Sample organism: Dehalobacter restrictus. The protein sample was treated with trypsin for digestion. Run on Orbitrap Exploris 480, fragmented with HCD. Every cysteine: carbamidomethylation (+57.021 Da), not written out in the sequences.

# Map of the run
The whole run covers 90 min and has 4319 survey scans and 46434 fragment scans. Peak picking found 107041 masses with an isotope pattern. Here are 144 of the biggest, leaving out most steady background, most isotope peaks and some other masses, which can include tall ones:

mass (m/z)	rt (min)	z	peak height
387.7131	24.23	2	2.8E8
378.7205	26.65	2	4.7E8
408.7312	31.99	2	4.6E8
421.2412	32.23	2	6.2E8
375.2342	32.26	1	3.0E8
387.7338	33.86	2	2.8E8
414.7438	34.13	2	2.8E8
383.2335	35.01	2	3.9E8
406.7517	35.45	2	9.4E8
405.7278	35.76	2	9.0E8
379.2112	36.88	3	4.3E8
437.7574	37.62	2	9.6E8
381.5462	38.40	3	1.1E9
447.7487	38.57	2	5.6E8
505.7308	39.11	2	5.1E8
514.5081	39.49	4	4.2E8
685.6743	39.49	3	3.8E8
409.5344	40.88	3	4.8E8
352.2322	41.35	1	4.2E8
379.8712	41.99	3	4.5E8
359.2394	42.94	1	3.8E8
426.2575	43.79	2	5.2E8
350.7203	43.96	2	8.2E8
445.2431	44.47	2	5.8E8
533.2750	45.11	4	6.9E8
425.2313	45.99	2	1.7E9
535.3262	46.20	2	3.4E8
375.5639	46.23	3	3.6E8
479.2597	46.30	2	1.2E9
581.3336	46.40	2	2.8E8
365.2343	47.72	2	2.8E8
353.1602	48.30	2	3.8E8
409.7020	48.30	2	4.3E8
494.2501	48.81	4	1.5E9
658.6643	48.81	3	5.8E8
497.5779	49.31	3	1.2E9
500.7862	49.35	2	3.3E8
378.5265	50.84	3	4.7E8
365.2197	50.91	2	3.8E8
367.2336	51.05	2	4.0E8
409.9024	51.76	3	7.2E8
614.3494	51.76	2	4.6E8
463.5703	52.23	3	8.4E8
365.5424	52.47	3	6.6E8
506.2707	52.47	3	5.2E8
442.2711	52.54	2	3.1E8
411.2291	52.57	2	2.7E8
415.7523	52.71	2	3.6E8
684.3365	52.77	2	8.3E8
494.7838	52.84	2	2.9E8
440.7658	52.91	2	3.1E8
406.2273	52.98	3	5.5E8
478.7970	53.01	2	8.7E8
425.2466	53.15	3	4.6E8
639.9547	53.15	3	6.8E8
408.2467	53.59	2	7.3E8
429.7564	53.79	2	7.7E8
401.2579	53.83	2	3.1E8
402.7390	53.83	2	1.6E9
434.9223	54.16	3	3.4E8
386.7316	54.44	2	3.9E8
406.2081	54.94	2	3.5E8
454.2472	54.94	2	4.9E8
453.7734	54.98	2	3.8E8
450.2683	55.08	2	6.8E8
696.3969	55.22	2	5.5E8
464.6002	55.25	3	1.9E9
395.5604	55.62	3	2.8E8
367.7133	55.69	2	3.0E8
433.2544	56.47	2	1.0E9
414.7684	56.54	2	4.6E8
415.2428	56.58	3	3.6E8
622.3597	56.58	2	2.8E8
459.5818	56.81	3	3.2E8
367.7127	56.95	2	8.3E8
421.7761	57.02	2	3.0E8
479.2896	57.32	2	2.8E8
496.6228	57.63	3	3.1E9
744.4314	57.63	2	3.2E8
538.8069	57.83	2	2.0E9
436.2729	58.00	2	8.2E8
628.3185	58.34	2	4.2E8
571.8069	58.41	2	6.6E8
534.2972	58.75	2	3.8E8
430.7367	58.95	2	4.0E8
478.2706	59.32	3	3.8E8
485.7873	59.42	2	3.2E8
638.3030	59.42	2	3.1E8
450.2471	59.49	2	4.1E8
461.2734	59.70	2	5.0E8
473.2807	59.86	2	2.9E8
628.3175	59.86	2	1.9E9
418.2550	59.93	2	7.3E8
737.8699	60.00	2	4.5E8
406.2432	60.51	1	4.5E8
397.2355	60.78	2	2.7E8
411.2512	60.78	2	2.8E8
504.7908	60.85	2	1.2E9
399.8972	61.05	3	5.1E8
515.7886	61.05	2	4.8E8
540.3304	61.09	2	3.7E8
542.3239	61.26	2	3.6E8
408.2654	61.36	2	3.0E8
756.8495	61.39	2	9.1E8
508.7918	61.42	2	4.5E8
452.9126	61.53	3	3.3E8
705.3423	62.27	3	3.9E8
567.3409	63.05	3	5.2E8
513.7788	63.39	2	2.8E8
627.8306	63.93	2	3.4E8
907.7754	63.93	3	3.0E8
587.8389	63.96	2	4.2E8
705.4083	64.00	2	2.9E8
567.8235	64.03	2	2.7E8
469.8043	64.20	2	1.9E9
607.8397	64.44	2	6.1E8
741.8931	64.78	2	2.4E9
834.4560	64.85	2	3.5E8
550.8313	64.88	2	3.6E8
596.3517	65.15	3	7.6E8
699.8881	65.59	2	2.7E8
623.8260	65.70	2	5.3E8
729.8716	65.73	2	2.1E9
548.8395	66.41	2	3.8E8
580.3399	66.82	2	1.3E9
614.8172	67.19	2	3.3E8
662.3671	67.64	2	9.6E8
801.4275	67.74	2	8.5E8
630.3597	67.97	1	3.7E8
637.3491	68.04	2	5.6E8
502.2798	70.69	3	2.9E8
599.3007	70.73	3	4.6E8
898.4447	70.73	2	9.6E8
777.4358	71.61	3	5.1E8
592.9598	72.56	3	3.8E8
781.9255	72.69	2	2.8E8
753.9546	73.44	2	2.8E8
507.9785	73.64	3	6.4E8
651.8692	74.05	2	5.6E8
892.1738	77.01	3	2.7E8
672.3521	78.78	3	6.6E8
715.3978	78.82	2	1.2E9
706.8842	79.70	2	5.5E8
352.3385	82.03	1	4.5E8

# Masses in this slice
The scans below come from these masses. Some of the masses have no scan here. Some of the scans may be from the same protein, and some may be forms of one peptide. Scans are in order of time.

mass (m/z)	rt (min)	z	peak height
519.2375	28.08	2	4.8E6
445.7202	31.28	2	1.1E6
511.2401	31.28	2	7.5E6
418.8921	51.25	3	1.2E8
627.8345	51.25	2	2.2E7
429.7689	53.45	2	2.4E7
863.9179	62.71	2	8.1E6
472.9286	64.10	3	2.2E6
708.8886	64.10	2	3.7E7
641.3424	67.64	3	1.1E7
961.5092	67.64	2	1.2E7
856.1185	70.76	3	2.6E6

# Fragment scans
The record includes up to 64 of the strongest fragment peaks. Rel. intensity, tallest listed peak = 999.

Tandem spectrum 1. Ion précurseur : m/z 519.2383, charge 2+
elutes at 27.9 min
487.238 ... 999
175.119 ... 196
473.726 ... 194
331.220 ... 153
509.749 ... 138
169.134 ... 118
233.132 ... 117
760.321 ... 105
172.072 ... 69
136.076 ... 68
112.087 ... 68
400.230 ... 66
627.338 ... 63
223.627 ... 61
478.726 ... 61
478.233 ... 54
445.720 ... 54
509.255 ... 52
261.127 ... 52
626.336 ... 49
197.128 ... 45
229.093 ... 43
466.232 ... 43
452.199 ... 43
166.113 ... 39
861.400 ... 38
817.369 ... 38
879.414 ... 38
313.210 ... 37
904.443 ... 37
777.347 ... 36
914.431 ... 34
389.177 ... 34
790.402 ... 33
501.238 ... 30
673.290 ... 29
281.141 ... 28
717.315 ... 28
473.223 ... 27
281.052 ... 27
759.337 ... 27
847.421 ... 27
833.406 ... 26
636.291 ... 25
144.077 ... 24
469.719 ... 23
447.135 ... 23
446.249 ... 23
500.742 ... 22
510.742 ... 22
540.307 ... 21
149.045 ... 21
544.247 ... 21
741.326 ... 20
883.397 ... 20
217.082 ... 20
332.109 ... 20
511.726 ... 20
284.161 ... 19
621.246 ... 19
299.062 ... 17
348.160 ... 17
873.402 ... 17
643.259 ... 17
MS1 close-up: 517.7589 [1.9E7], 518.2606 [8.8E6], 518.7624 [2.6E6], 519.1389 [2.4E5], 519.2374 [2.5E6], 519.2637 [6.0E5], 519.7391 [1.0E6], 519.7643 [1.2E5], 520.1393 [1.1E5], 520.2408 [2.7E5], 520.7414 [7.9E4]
Putative peptide: M(ox)LSEDDRR [firm, 99%]
Fragment assignments: y1 = 175.119, y2 = 331.220, y3 = 446.249, y4++ = 281.141, y6 = 777.347, y6++ = 389.177, y7++ = 445.720, b2 = 261.127, b3 = 348.160, y2-H2O = 313.210, y4-NH3 = 544.247, y5-NH3 = 673.290, y6-H2O = 759.337, y6-NH3 = 760.321, y7-NH3 = 873.402, b2-CH4SO = 197.128, b3-CH4SO = 284.161, b6-CH4SO = 643.259, a2 = 233.132, p-CH4SO++ = 487.238, internal-SED = 332.109, internal-SEDD = 447.135, imm R-NH3 = 112.087

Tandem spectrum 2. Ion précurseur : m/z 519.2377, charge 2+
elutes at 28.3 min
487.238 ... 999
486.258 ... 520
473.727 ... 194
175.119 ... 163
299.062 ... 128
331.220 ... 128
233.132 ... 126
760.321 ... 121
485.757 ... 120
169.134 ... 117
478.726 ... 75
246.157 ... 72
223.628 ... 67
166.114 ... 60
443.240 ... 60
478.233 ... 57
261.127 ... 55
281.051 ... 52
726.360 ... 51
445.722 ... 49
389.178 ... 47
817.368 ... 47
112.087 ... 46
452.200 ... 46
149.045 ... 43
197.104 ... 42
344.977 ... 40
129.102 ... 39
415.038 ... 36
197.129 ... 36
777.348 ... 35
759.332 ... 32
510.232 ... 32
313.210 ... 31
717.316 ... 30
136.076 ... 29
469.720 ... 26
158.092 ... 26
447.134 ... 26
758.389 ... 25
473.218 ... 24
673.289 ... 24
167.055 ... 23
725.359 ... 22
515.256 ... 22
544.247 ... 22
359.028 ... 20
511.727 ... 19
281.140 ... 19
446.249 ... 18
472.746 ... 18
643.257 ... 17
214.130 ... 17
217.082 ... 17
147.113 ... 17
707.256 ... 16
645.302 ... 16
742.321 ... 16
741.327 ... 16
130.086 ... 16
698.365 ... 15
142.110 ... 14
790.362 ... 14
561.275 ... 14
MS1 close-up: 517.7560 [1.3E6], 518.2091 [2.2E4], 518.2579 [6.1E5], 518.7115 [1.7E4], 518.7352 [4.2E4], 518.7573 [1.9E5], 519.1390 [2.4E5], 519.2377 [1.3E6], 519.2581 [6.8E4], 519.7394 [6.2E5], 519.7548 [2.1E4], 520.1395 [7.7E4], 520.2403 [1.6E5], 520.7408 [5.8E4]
Same precursor as scan 1 and at about the same time. The peaks in common include that scan's b2, y1, y2, y3, y4++, y6, y6++ and y7++.
Putative peptide: M(ox)LSEDDRR [firm, 99%]
Fragment assignments: y1 = 175.119, y2 = 331.220, y3 = 446.249, y4 = 561.275, y4++ = 281.140, y6 = 777.348, y6++ = 389.178, y7++ = 445.722, b2 = 261.127, b6 = 707.256, y1-NH3 = 158.092, y2-H2O = 313.210, y4-NH3 = 544.247, y5-NH3 = 673.289, y6-H2O = 759.332, y6-NH3 = 760.321, b2-CH4SO = 197.129, b6-CH4SO = 643.257, a2 = 233.132, p-CH4SO++ = 487.238, p-H2O++ = 510.232, internal-SEDD = 447.134, imm R-NH3 = 112.087

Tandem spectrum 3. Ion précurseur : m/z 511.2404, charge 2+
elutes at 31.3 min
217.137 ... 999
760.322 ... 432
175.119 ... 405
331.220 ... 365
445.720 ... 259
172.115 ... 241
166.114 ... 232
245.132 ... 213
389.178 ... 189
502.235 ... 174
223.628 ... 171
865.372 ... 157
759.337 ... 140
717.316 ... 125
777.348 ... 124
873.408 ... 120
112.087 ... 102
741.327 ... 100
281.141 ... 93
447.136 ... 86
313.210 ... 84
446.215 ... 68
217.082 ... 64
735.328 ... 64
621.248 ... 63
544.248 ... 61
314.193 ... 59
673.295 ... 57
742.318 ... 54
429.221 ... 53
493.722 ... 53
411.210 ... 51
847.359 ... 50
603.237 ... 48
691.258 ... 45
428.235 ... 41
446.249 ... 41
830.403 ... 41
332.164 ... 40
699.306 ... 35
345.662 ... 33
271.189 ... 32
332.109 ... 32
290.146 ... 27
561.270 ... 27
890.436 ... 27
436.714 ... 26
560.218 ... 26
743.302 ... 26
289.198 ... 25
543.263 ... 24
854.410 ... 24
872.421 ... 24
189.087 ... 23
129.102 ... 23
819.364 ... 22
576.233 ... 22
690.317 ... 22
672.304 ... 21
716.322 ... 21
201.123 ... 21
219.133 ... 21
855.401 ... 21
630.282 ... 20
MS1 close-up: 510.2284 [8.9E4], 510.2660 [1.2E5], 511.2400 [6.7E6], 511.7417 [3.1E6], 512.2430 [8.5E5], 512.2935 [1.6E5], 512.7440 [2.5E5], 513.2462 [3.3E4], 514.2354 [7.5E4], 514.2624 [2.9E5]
Against scan 2, this peptide measures about 15.99 Da lighter. Shared peaks include scan 2's y1, y2, y3, y4, y4++, y6, y6++ and y7++. Moved by the same mass: that scan's b2 to 245.132, b6 to 691.258.
Putative peptide: MLSEDDRR [firm, 99%]
Fragment assignments: y1 = 175.119, y2 = 331.220, y3 = 446.249, y4 = 561.270, y4++ = 281.141, y5 = 690.317, y5++ = 345.662, y6 = 777.348, y6++ = 389.178, y7 = 890.436, y7++ = 445.720, b2 = 245.132, b3 = 332.164, b5 = 576.233, b6 = 691.258, b7 = 847.359, y2-H2O = 313.210, y2-NH3 = 314.193, y3-H2O = 428.235, y3-NH3 = 429.221, y4-H2O = 543.263, y4-NH3 = 544.248, y5-H2O = 672.304, y5-NH3 = 673.295, y6-H2O = 759.337, y6-NH3 = 760.322, y7-H2O = 872.421, y7-NH3 = 873.408, y7-H2O++ = 436.714, a2 = 217.137, a7 = 819.364, p-H2O++ = 502.235, internal-SE-CO = 189.087, internal-LS = 201.123, internal-SE = 217.082, internal-SED = 332.109, internal-SEDD = 447.136, imm R-NH3 = 112.087

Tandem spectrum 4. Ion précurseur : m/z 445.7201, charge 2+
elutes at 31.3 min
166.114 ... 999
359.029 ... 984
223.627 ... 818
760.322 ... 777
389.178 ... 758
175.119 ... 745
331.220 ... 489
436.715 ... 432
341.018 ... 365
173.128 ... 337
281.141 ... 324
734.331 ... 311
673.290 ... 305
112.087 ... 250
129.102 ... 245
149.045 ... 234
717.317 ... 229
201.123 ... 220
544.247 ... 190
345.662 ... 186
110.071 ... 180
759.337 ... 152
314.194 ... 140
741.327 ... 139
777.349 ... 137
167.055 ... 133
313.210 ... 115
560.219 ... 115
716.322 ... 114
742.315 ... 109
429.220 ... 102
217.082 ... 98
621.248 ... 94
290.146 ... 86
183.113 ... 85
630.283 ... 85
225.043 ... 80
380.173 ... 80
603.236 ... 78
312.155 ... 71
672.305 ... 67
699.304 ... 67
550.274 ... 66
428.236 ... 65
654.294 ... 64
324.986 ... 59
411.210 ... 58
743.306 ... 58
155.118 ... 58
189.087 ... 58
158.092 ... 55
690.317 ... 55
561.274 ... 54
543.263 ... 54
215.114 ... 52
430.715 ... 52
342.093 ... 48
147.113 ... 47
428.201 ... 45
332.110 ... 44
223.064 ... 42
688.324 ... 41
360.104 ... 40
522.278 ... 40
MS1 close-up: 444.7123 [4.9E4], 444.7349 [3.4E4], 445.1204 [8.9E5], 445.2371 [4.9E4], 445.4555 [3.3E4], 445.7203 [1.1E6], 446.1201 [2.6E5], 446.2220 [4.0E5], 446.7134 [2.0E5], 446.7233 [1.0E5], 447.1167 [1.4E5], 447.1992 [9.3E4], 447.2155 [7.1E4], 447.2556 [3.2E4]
Compared with scan 3, the neutral mass is about 131.04 Da lighter. The peaks in common include that scan's y1, y2, y4, y4++, y5, y5++, y6 and y6++. Moved by the same mass: that scan's b3 to 201.123 (b2 here), b6 to 560.219 (b5 here), b7 to 716.322 (b6 here).
Putative peptide: LSEDDRR [fair, 75%]
Fragment assignments: y1 = 175.119, y2 = 331.220, y4 = 561.274, y4++ = 281.141, y5 = 690.317, y5++ = 345.662, y6 = 777.349, y6++ = 389.178, b2 = 201.123, b5 = 560.219, b6 = 716.322, y1-NH3 = 158.092, y2-H2O = 313.210, y2-NH3 = 314.194, y3-H2O = 428.236, y3-NH3 = 429.220, y4-H2O = 543.263, y4-NH3 = 544.247, y5-H2O = 672.305, y5-NH3 = 673.290, y6-H2O = 759.337, y6-NH3 = 760.322, y6-H2O++ = 380.173, b2-H2O = 183.113, b3-H2O = 312.155, a2 = 173.128, a6 = 688.324, p-H2O++ = 436.715, internal-SE-CO = 189.087, internal-SE = 217.082, internal-SED = 332.110, internal-EDD-H2O = 342.093, internal-EDD = 360.104, imm R-NH3 = 112.087

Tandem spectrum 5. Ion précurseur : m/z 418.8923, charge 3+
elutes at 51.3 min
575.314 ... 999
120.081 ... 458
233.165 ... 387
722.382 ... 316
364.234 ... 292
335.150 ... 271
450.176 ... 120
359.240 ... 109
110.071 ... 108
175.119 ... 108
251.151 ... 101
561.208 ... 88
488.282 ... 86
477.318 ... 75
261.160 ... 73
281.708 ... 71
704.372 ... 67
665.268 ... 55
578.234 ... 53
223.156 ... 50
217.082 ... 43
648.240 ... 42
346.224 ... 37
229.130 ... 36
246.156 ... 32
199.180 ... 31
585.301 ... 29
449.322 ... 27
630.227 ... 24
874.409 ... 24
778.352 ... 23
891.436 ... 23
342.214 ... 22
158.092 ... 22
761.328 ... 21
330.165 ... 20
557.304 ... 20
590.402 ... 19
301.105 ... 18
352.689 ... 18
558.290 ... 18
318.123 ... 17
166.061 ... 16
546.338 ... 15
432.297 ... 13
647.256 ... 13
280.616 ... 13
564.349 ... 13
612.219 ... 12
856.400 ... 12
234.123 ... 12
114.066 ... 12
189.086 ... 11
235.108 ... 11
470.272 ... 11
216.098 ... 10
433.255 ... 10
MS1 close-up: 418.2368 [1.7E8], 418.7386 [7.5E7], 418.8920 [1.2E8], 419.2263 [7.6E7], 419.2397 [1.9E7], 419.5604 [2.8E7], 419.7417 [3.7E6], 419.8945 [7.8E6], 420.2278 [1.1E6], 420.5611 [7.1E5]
Putative peptide: LLHILSQDCR [firm, 98%]
Fragment assignments: y1 = 175.119, y2 = 335.150, y3 = 450.176, y4 = 578.234, y5 = 665.268, y6 = 778.352, y7 = 891.436, b3 = 364.234, b4 = 477.318, b5 = 590.402, y1-NH3 = 158.092, y2-NH3 = 318.123, y3-NH3++ = 217.082, y4-NH3 = 561.208, y4-H2O++ = 280.616, y5-H2O = 647.256, y5-NH3 = 648.240, y6-NH3 = 761.328, y7-NH3 = 874.409, b3-H2O = 346.224, a2 = 199.180, a4 = 449.322, imm H = 110.071
Probably co-isolated: LFSEIAR (2+), giving y2 = 246.156, b2 = 261.160, y3 = 359.240, y4 = 488.282, y5 = 575.314, y6 = 722.382

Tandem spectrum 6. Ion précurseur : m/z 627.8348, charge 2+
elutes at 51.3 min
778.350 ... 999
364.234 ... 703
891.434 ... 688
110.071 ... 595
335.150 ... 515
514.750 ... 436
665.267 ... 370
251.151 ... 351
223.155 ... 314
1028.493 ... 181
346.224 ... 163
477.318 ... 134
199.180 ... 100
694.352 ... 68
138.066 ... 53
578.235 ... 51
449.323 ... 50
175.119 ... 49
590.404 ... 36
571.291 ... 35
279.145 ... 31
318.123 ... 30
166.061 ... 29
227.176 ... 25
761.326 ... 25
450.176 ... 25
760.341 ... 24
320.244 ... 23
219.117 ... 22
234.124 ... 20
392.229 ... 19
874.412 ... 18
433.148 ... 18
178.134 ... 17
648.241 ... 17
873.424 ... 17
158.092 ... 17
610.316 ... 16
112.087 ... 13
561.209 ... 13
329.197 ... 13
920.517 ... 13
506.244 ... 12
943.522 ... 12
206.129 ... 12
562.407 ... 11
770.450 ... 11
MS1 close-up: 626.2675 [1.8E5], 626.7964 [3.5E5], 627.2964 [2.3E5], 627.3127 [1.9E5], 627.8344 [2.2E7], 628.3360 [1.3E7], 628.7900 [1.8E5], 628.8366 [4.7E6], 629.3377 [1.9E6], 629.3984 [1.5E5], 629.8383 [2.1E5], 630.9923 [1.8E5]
The same neutral mass as scan 5, in a different charge state and at about the same time. Recurring here: scan 5's b5, y1, y2, y3, y4, y5, y6 and y7.
Putative peptide: LLHILSQDCR [firm, 99%]
Fragment assignments: y1 = 175.119, y2 = 335.150, y3 = 450.176, y4 = 578.235, y5 = 665.267, y6 = 778.350, y7 = 891.434, y8 = 1028.493, y8++ = 514.750, y9++ = 571.291, b2 = 227.176, b3 = 364.234, b4 = 477.318, b5 = 590.404, b8 = 920.517, y1-NH3 = 158.092, y2-NH3 = 318.123, y3-NH3 = 433.148, y4-NH3 = 561.209, y5-NH3 = 648.241, y6-H2O = 760.341, y6-NH3 = 761.326, y7-H2O = 873.424, y7-NH3 = 874.412, b3-H2O = 346.224, a2 = 199.180, a4 = 449.323, a5 = 562.407, internal-LH-CO = 223.155, internal-LH = 251.151, imm H = 110.071, imm R-NH3 = 112.087

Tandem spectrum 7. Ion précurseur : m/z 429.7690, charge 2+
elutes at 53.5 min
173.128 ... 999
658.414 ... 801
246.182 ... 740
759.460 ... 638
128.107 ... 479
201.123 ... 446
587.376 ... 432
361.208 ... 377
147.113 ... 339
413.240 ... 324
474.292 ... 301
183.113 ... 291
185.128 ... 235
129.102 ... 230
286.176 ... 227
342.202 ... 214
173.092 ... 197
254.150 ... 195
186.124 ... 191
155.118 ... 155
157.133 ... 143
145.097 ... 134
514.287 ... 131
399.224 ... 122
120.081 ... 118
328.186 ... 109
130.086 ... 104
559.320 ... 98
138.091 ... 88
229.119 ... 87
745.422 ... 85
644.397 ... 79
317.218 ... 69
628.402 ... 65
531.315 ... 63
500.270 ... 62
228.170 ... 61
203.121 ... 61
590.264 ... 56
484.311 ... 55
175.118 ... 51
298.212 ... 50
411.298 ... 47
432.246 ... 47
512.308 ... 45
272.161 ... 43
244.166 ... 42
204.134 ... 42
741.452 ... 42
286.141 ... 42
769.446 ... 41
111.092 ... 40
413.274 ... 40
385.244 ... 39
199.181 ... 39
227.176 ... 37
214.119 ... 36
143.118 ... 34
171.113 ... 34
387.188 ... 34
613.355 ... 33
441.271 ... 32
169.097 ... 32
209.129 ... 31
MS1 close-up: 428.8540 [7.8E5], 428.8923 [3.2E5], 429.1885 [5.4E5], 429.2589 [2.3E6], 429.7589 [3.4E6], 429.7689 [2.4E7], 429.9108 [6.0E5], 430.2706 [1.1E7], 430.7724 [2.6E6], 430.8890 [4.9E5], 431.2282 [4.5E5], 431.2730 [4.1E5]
Putative peptide: VTALIDVK [firm, 99%]
Fragment assignments: y1 = 147.113, y2 = 246.182, y3 = 361.208, y4 = 474.292, y5 = 587.376, y6 = 658.414, y7 = 759.460, b2 = 201.123, b3 = 272.161, b4 = 385.244, b6 = 613.355, y1-H2O = 129.102, y1-NH3 = 130.086, y2-H2O = 228.170, y7-H2O = 741.452, b2-H2O = 183.113, b3-H2O = 254.150, a2 = 173.128, a3 = 244.166, internal-TA-CO = 145.097, internal-AL-CO = 157.133, internal-TA = 173.092, internal-AL = 185.128, internal-LI-CO = 199.181, internal-LI = 227.176, internal-ID = 229.119, internal-TAL = 286.176, internal-ALI = 298.212, internal-IDV = 328.186, internal-LID = 342.202, internal-ALID = 413.240, internal-LIDV = 441.271
Probably co-isolated: NVIVDLGK (2+), giving y2 = 204.134, b2 = 214.119, y3 = 317.218, y4 = 432.246, y5 = 531.315, y6 = 644.397

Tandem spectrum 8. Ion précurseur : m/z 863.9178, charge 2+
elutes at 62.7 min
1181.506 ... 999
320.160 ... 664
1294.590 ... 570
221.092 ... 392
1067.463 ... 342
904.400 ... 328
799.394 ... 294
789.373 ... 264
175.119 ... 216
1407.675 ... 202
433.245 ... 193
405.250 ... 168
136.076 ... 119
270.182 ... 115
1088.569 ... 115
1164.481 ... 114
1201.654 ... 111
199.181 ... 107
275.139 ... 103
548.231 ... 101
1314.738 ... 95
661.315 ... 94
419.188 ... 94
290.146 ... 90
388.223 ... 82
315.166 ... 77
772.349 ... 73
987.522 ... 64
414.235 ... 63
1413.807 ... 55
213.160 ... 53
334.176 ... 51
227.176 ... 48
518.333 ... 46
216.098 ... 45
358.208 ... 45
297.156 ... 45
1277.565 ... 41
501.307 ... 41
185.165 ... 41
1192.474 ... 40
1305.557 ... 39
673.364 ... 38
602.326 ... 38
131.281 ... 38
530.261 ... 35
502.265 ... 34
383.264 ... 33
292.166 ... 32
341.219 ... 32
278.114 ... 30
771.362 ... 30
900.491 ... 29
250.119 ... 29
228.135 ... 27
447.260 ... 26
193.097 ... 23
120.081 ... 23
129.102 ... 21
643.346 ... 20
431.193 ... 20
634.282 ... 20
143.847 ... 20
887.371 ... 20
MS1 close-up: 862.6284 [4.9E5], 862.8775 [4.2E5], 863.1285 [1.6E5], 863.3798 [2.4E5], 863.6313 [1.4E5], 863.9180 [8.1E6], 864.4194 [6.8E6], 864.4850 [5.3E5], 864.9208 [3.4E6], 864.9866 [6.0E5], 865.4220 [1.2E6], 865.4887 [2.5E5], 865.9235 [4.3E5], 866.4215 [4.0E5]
Putative peptide: YGVLINYDQLEEDR [firm, 99%]
Fragment assignments: y1 = 175.119, y2 = 290.146, y3 = 419.188, y4 = 548.231, y5 = 661.315, y6 = 789.373, y7 = 904.400, y8 = 1067.463, y9 = 1181.506, y10 = 1294.590, y11 = 1407.675, b2 = 221.092, b3 = 320.160, b4 = 433.245, y6-H2O = 771.362, y6-NH3 = 772.349, y7-NH3 = 887.371, y9-NH3 = 1164.481, y10-NH3 = 1277.565, b6-NH3 = 643.346, a2 = 193.097, a3 = 292.166, a4 = 405.250, internal-VL-CO = 185.165, internal-LI-CO = 199.181, internal-VL = 213.160, internal-LI = 227.176, internal-IN = 228.135, internal-NY-CO = 250.119, internal-GVL = 270.182, internal-NY = 278.114, internal-LIN = 341.219, internal-GVLI = 383.264, imm Y = 136.076
Probably co-isolated: NTVVILTSNIAGQEIR (2+), giving b2 = 216.098, b3 = 315.166, b4 = 414.235, y5 = 602.326, y6 = 673.364, y8 = 900.491, y9 = 987.522, y10 = 1088.569, y11 = 1201.654, y12 = 1314.738, y13 = 1413.807

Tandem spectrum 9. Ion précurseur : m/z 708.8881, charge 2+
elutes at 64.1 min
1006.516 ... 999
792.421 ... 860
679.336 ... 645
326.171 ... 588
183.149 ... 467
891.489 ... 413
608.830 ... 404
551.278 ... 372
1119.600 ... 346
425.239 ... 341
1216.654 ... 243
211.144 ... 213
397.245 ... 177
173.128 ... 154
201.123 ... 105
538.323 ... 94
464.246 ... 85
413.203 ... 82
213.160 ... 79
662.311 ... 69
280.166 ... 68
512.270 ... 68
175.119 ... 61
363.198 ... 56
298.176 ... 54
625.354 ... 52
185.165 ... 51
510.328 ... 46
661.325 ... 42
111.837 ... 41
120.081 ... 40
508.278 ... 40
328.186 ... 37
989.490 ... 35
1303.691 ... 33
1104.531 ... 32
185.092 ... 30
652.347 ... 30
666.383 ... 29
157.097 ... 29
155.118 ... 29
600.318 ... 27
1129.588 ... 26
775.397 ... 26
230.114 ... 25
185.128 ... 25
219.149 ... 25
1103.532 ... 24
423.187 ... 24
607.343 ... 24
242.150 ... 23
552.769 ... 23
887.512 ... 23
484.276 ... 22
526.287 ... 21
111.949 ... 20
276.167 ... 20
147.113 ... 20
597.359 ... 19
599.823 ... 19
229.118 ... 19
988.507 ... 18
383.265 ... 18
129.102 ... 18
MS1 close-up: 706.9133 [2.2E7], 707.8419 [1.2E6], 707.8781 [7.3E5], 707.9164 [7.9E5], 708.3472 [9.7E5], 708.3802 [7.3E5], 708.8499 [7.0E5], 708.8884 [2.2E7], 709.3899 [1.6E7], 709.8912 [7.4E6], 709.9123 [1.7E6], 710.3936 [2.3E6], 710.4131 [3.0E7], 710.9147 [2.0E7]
Putative peptide: LSPLDVIQSTSTR [firm, 99%]
Fragment assignments: y1 = 175.119, y2 = 276.167, y3 = 363.198, y4 = 464.246, y5 = 551.278, y6 = 679.336, y7 = 792.421, y8 = 891.489, y9 = 1006.516, y10 = 1119.600, y11 = 1216.654, y11++ = 608.830, y12 = 1303.691, y12++ = 652.347, b2 = 201.123, b3 = 298.176, b5 = 526.287, b6 = 625.354, y6-H2O = 661.325, y6-NH3 = 662.311, y7-NH3 = 775.397, y9-H2O = 988.507, y9-NH3 = 989.490, y11-H2O++ = 599.823, y11-NH3++ = 600.318, b3-H2O = 280.166, b5-H2O = 508.278, b6-H2O = 607.343, a2 = 173.128, a6 = 597.359, internal-SP-CO = 157.097, internal-PL-CO = 183.149, internal-SP = 185.092, internal-VI-CO = 185.165, internal-PL = 211.144, internal-VI = 213.160, internal-LD = 229.118, internal-IQ = 242.150, internal-PLD = 326.171, internal-LDV = 328.186, internal-SPLD = 413.203, internal-PLDV = 425.239, internal-PLDVI = 538.323, internal-PLDVIQ = 666.383

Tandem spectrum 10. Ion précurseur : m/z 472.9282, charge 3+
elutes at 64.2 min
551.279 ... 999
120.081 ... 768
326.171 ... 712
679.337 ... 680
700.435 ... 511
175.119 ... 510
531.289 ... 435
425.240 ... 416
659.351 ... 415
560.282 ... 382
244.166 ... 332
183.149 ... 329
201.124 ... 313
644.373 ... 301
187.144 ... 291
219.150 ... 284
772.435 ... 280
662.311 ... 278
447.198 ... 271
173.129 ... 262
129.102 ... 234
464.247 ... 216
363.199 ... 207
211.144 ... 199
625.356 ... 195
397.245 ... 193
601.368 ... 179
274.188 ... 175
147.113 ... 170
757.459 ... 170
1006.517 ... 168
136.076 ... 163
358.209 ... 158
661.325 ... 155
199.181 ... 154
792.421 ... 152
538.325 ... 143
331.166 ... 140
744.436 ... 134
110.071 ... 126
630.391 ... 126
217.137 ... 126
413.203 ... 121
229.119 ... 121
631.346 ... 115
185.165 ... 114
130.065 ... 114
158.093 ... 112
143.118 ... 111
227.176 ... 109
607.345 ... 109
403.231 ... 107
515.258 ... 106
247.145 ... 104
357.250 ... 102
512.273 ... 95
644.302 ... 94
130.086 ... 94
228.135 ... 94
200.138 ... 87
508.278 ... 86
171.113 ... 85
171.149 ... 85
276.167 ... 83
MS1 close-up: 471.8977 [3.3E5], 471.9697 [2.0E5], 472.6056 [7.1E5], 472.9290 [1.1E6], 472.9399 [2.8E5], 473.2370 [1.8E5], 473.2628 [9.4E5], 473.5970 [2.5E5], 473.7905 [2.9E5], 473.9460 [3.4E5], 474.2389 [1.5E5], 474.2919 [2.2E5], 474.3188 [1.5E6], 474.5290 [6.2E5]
Same neutral mass as scan 9, at another charge and at about the same time. Recurring here: scan 9's y1, y2, y3, y4, y5, y6, y7 and y9.
Putative peptide: LSPLDVIQSTSTR [firm, 99%]
Fragment assignments: y1 = 175.119, y2 = 276.167, y3 = 363.199, y4 = 464.247, y5 = 551.279, y6 = 679.337, y7 = 792.421, y9 = 1006.517, b2 = 201.124, b6 = 625.356, y1-NH3 = 158.093, y6-H2O = 661.325, y6-NH3 = 662.311, y6-H2O++ = 331.166, b5-H2O = 508.278, b6-H2O = 607.345, a2 = 173.129, internal-PLD = 326.171, internal-SPLD = 413.203, internal-PLDV = 425.240, internal-PLDVI = 538.325

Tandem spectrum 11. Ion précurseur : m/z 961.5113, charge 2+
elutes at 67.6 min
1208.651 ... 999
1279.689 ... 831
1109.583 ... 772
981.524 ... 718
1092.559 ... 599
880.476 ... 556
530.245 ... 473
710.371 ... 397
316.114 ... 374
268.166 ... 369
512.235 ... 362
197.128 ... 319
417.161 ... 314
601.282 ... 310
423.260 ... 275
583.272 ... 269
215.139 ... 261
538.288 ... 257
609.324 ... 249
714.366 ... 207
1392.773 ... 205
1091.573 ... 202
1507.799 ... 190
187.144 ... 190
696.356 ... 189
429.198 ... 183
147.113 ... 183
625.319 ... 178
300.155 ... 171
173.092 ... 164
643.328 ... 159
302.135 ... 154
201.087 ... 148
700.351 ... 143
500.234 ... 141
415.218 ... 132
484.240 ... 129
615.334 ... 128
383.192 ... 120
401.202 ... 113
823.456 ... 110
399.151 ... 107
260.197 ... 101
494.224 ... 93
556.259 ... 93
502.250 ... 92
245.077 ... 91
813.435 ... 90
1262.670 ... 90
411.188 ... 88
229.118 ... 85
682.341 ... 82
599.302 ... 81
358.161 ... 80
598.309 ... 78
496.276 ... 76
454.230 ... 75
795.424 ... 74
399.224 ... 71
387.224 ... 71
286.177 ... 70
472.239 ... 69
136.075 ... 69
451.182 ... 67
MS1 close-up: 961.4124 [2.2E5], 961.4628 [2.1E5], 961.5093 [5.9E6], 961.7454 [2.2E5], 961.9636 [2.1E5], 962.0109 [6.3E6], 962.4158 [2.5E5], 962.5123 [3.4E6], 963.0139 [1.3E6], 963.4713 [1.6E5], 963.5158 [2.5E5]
Putative peptide: LTAEDLAVQTGLTADYIK [firm, 99%]
Fragment assignments: y1 = 147.113, y2 = 260.197, y3 = 423.260, y4 = 538.288, y5 = 609.324, y6 = 710.371, y7 = 823.456, y8 = 880.476, y9 = 981.524, y10 = 1109.583, y11 = 1208.651, y12 = 1279.689, y13 = 1392.773, y14 = 1507.799, b2 = 215.139, b3 = 286.177, b4 = 415.218, b5 = 530.245, b6 = 643.328, b7 = 714.366, b8 = 813.435, y10-H2O = 1091.573, y10-NH3 = 1092.559, y12-NH3 = 1262.670, b2-H2O = 197.128, b3-H2O = 268.166, b5-H2O = 512.235, b6-H2O = 625.319, b7-H2O = 696.356, b8-H2O = 795.424, a2 = 187.144, a4 = 387.224, a5 = 502.250, a6 = 615.334, internal-TA = 173.092, internal-AE = 201.087, internal-DL = 229.118, internal-ED = 245.077, internal-DLA = 300.155, internal-TAE = 302.135, internal-AED = 316.114, internal-EDL = 358.161, internal-DLAV = 399.224, internal-LTAD = 401.202, internal-TAED = 417.161, internal-AEDL = 429.198, internal-TADY = 451.182, imm Y = 136.075

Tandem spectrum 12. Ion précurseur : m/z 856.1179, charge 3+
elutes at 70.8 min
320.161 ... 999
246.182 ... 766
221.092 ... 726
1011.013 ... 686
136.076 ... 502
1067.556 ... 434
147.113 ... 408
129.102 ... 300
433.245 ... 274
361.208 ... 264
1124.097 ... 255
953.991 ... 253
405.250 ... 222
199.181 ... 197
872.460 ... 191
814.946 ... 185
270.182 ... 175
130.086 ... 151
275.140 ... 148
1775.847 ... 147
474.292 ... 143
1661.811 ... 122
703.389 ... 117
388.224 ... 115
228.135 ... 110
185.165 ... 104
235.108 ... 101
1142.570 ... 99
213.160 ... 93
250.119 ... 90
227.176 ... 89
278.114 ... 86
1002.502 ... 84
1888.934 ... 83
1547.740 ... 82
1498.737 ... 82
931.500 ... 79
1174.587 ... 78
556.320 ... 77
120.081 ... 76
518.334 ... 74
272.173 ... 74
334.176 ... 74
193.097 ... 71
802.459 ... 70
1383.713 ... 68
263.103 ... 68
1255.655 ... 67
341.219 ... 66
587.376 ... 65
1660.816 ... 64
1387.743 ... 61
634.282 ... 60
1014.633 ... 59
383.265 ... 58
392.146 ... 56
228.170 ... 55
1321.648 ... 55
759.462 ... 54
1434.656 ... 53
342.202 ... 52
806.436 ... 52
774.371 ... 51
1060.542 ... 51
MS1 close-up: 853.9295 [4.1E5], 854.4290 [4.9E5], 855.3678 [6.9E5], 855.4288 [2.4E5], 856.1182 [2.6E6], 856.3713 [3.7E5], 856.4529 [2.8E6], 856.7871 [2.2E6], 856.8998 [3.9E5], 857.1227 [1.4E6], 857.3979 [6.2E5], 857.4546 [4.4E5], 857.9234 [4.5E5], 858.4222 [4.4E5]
Relative to scan 8, this peptide measures about 839.51 Da heavier. The peaks in common include scan 8's b2, b3 and b4. Shifted by that mass: that scan's y1 to 1014.633 (y9 here), y4 to 1387.743 (y12 here).
Putative peptide: YGVLINYDQLEEDRVTALIDVK [firm, 99%]
Fragment assignments: y1 = 147.113, y2 = 246.182, y3 = 361.208, y4 = 474.292, y5 = 587.376, y7 = 759.462, y9 = 1014.633, y12 = 1387.743, y14++ = 814.946, y15++ = 872.460, y16++ = 953.991, y17++ = 1011.013, y18++ = 1067.556, y19++ = 1124.097, b2 = 221.092, b3 = 320.161, b4 = 433.245, y1-H2O = 129.102, y1-NH3 = 130.086, y2-H2O = 228.170, y14-NH3++ = 806.436, y17-NH3++ = 1002.502, a2 = 193.097, a4 = 405.250, internal-VL-CO = 185.165, internal-LI-CO = 199.181, internal-VL = 213.160, internal-LI = 227.176, internal-IN = 228.135, internal-NY-CO = 250.119, internal-GVL = 270.182, internal-NY = 278.114, internal-LIN = 341.219, internal-LID = 342.202, internal-GVLI = 383.265, imm Y = 136.076
Probably co-isolated: DFEFNEEVFGGAVPR (2+), giving b2 = 263.103, y2 = 272.173, b3 = 392.146, y6 = 556.320, y7 = 703.389, y8 = 802.459, y9 = 931.500, y10 = 1060.542, y11 = 1174.587, y12 = 1321.648

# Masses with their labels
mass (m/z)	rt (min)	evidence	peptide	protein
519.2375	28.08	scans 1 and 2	M(ox)LSEDDRR	AsnC family transcriptional regulator (A0A857DJD6)
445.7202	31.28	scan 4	LSEDDRR (uncertain)	AsnC family transcriptional regulator (A0A857DJD6), if the peptide is right
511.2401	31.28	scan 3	MLSEDDRR	AsnC family transcriptional regulator (A0A857DJD6)
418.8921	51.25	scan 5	LLHILSQDCR	AsnC family transcriptional regulator (A0A857DJD6)
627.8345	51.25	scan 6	LLHILSQDCR	AsnC family transcriptional regulator (A0A857DJD6)
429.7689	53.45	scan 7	VTALIDVK	AsnC family transcriptional regulator (A0A857DJD6)
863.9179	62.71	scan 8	YGVLINYDQLEEDR	AsnC family transcriptional regulator (A0A857DJD6)
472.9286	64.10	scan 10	LSPLDVIQSTSTR	AsnC family transcriptional regulator (A0A857DJD6)
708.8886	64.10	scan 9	LSPLDVIQSTSTR	AsnC family transcriptional regulator (A0A857DJD6)
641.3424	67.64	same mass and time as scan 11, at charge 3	LTAEDLAVQTGLTADYIK	AsnC family transcriptional regulator (A0A857DJD6)
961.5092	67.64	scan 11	LTAEDLAVQTGLTADYIK	AsnC family transcriptional regulator (A0A857DJD6)
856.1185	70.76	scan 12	YGVLINYDQLEEDRVTALIDVK	AsnC family transcriptional regulator (A0A857DJD6)

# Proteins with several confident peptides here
- Scans 1, 2, 3, 5, 6, 7, 8, 9, 10, 11 and 12: 7 peptides of AsnC family transcriptional regulator (GQ588_09330, A0A857DJD6). These scans cover residues 1-36, 51-72 and 126-138 of its 165 residues. Scan 4 may belong here too.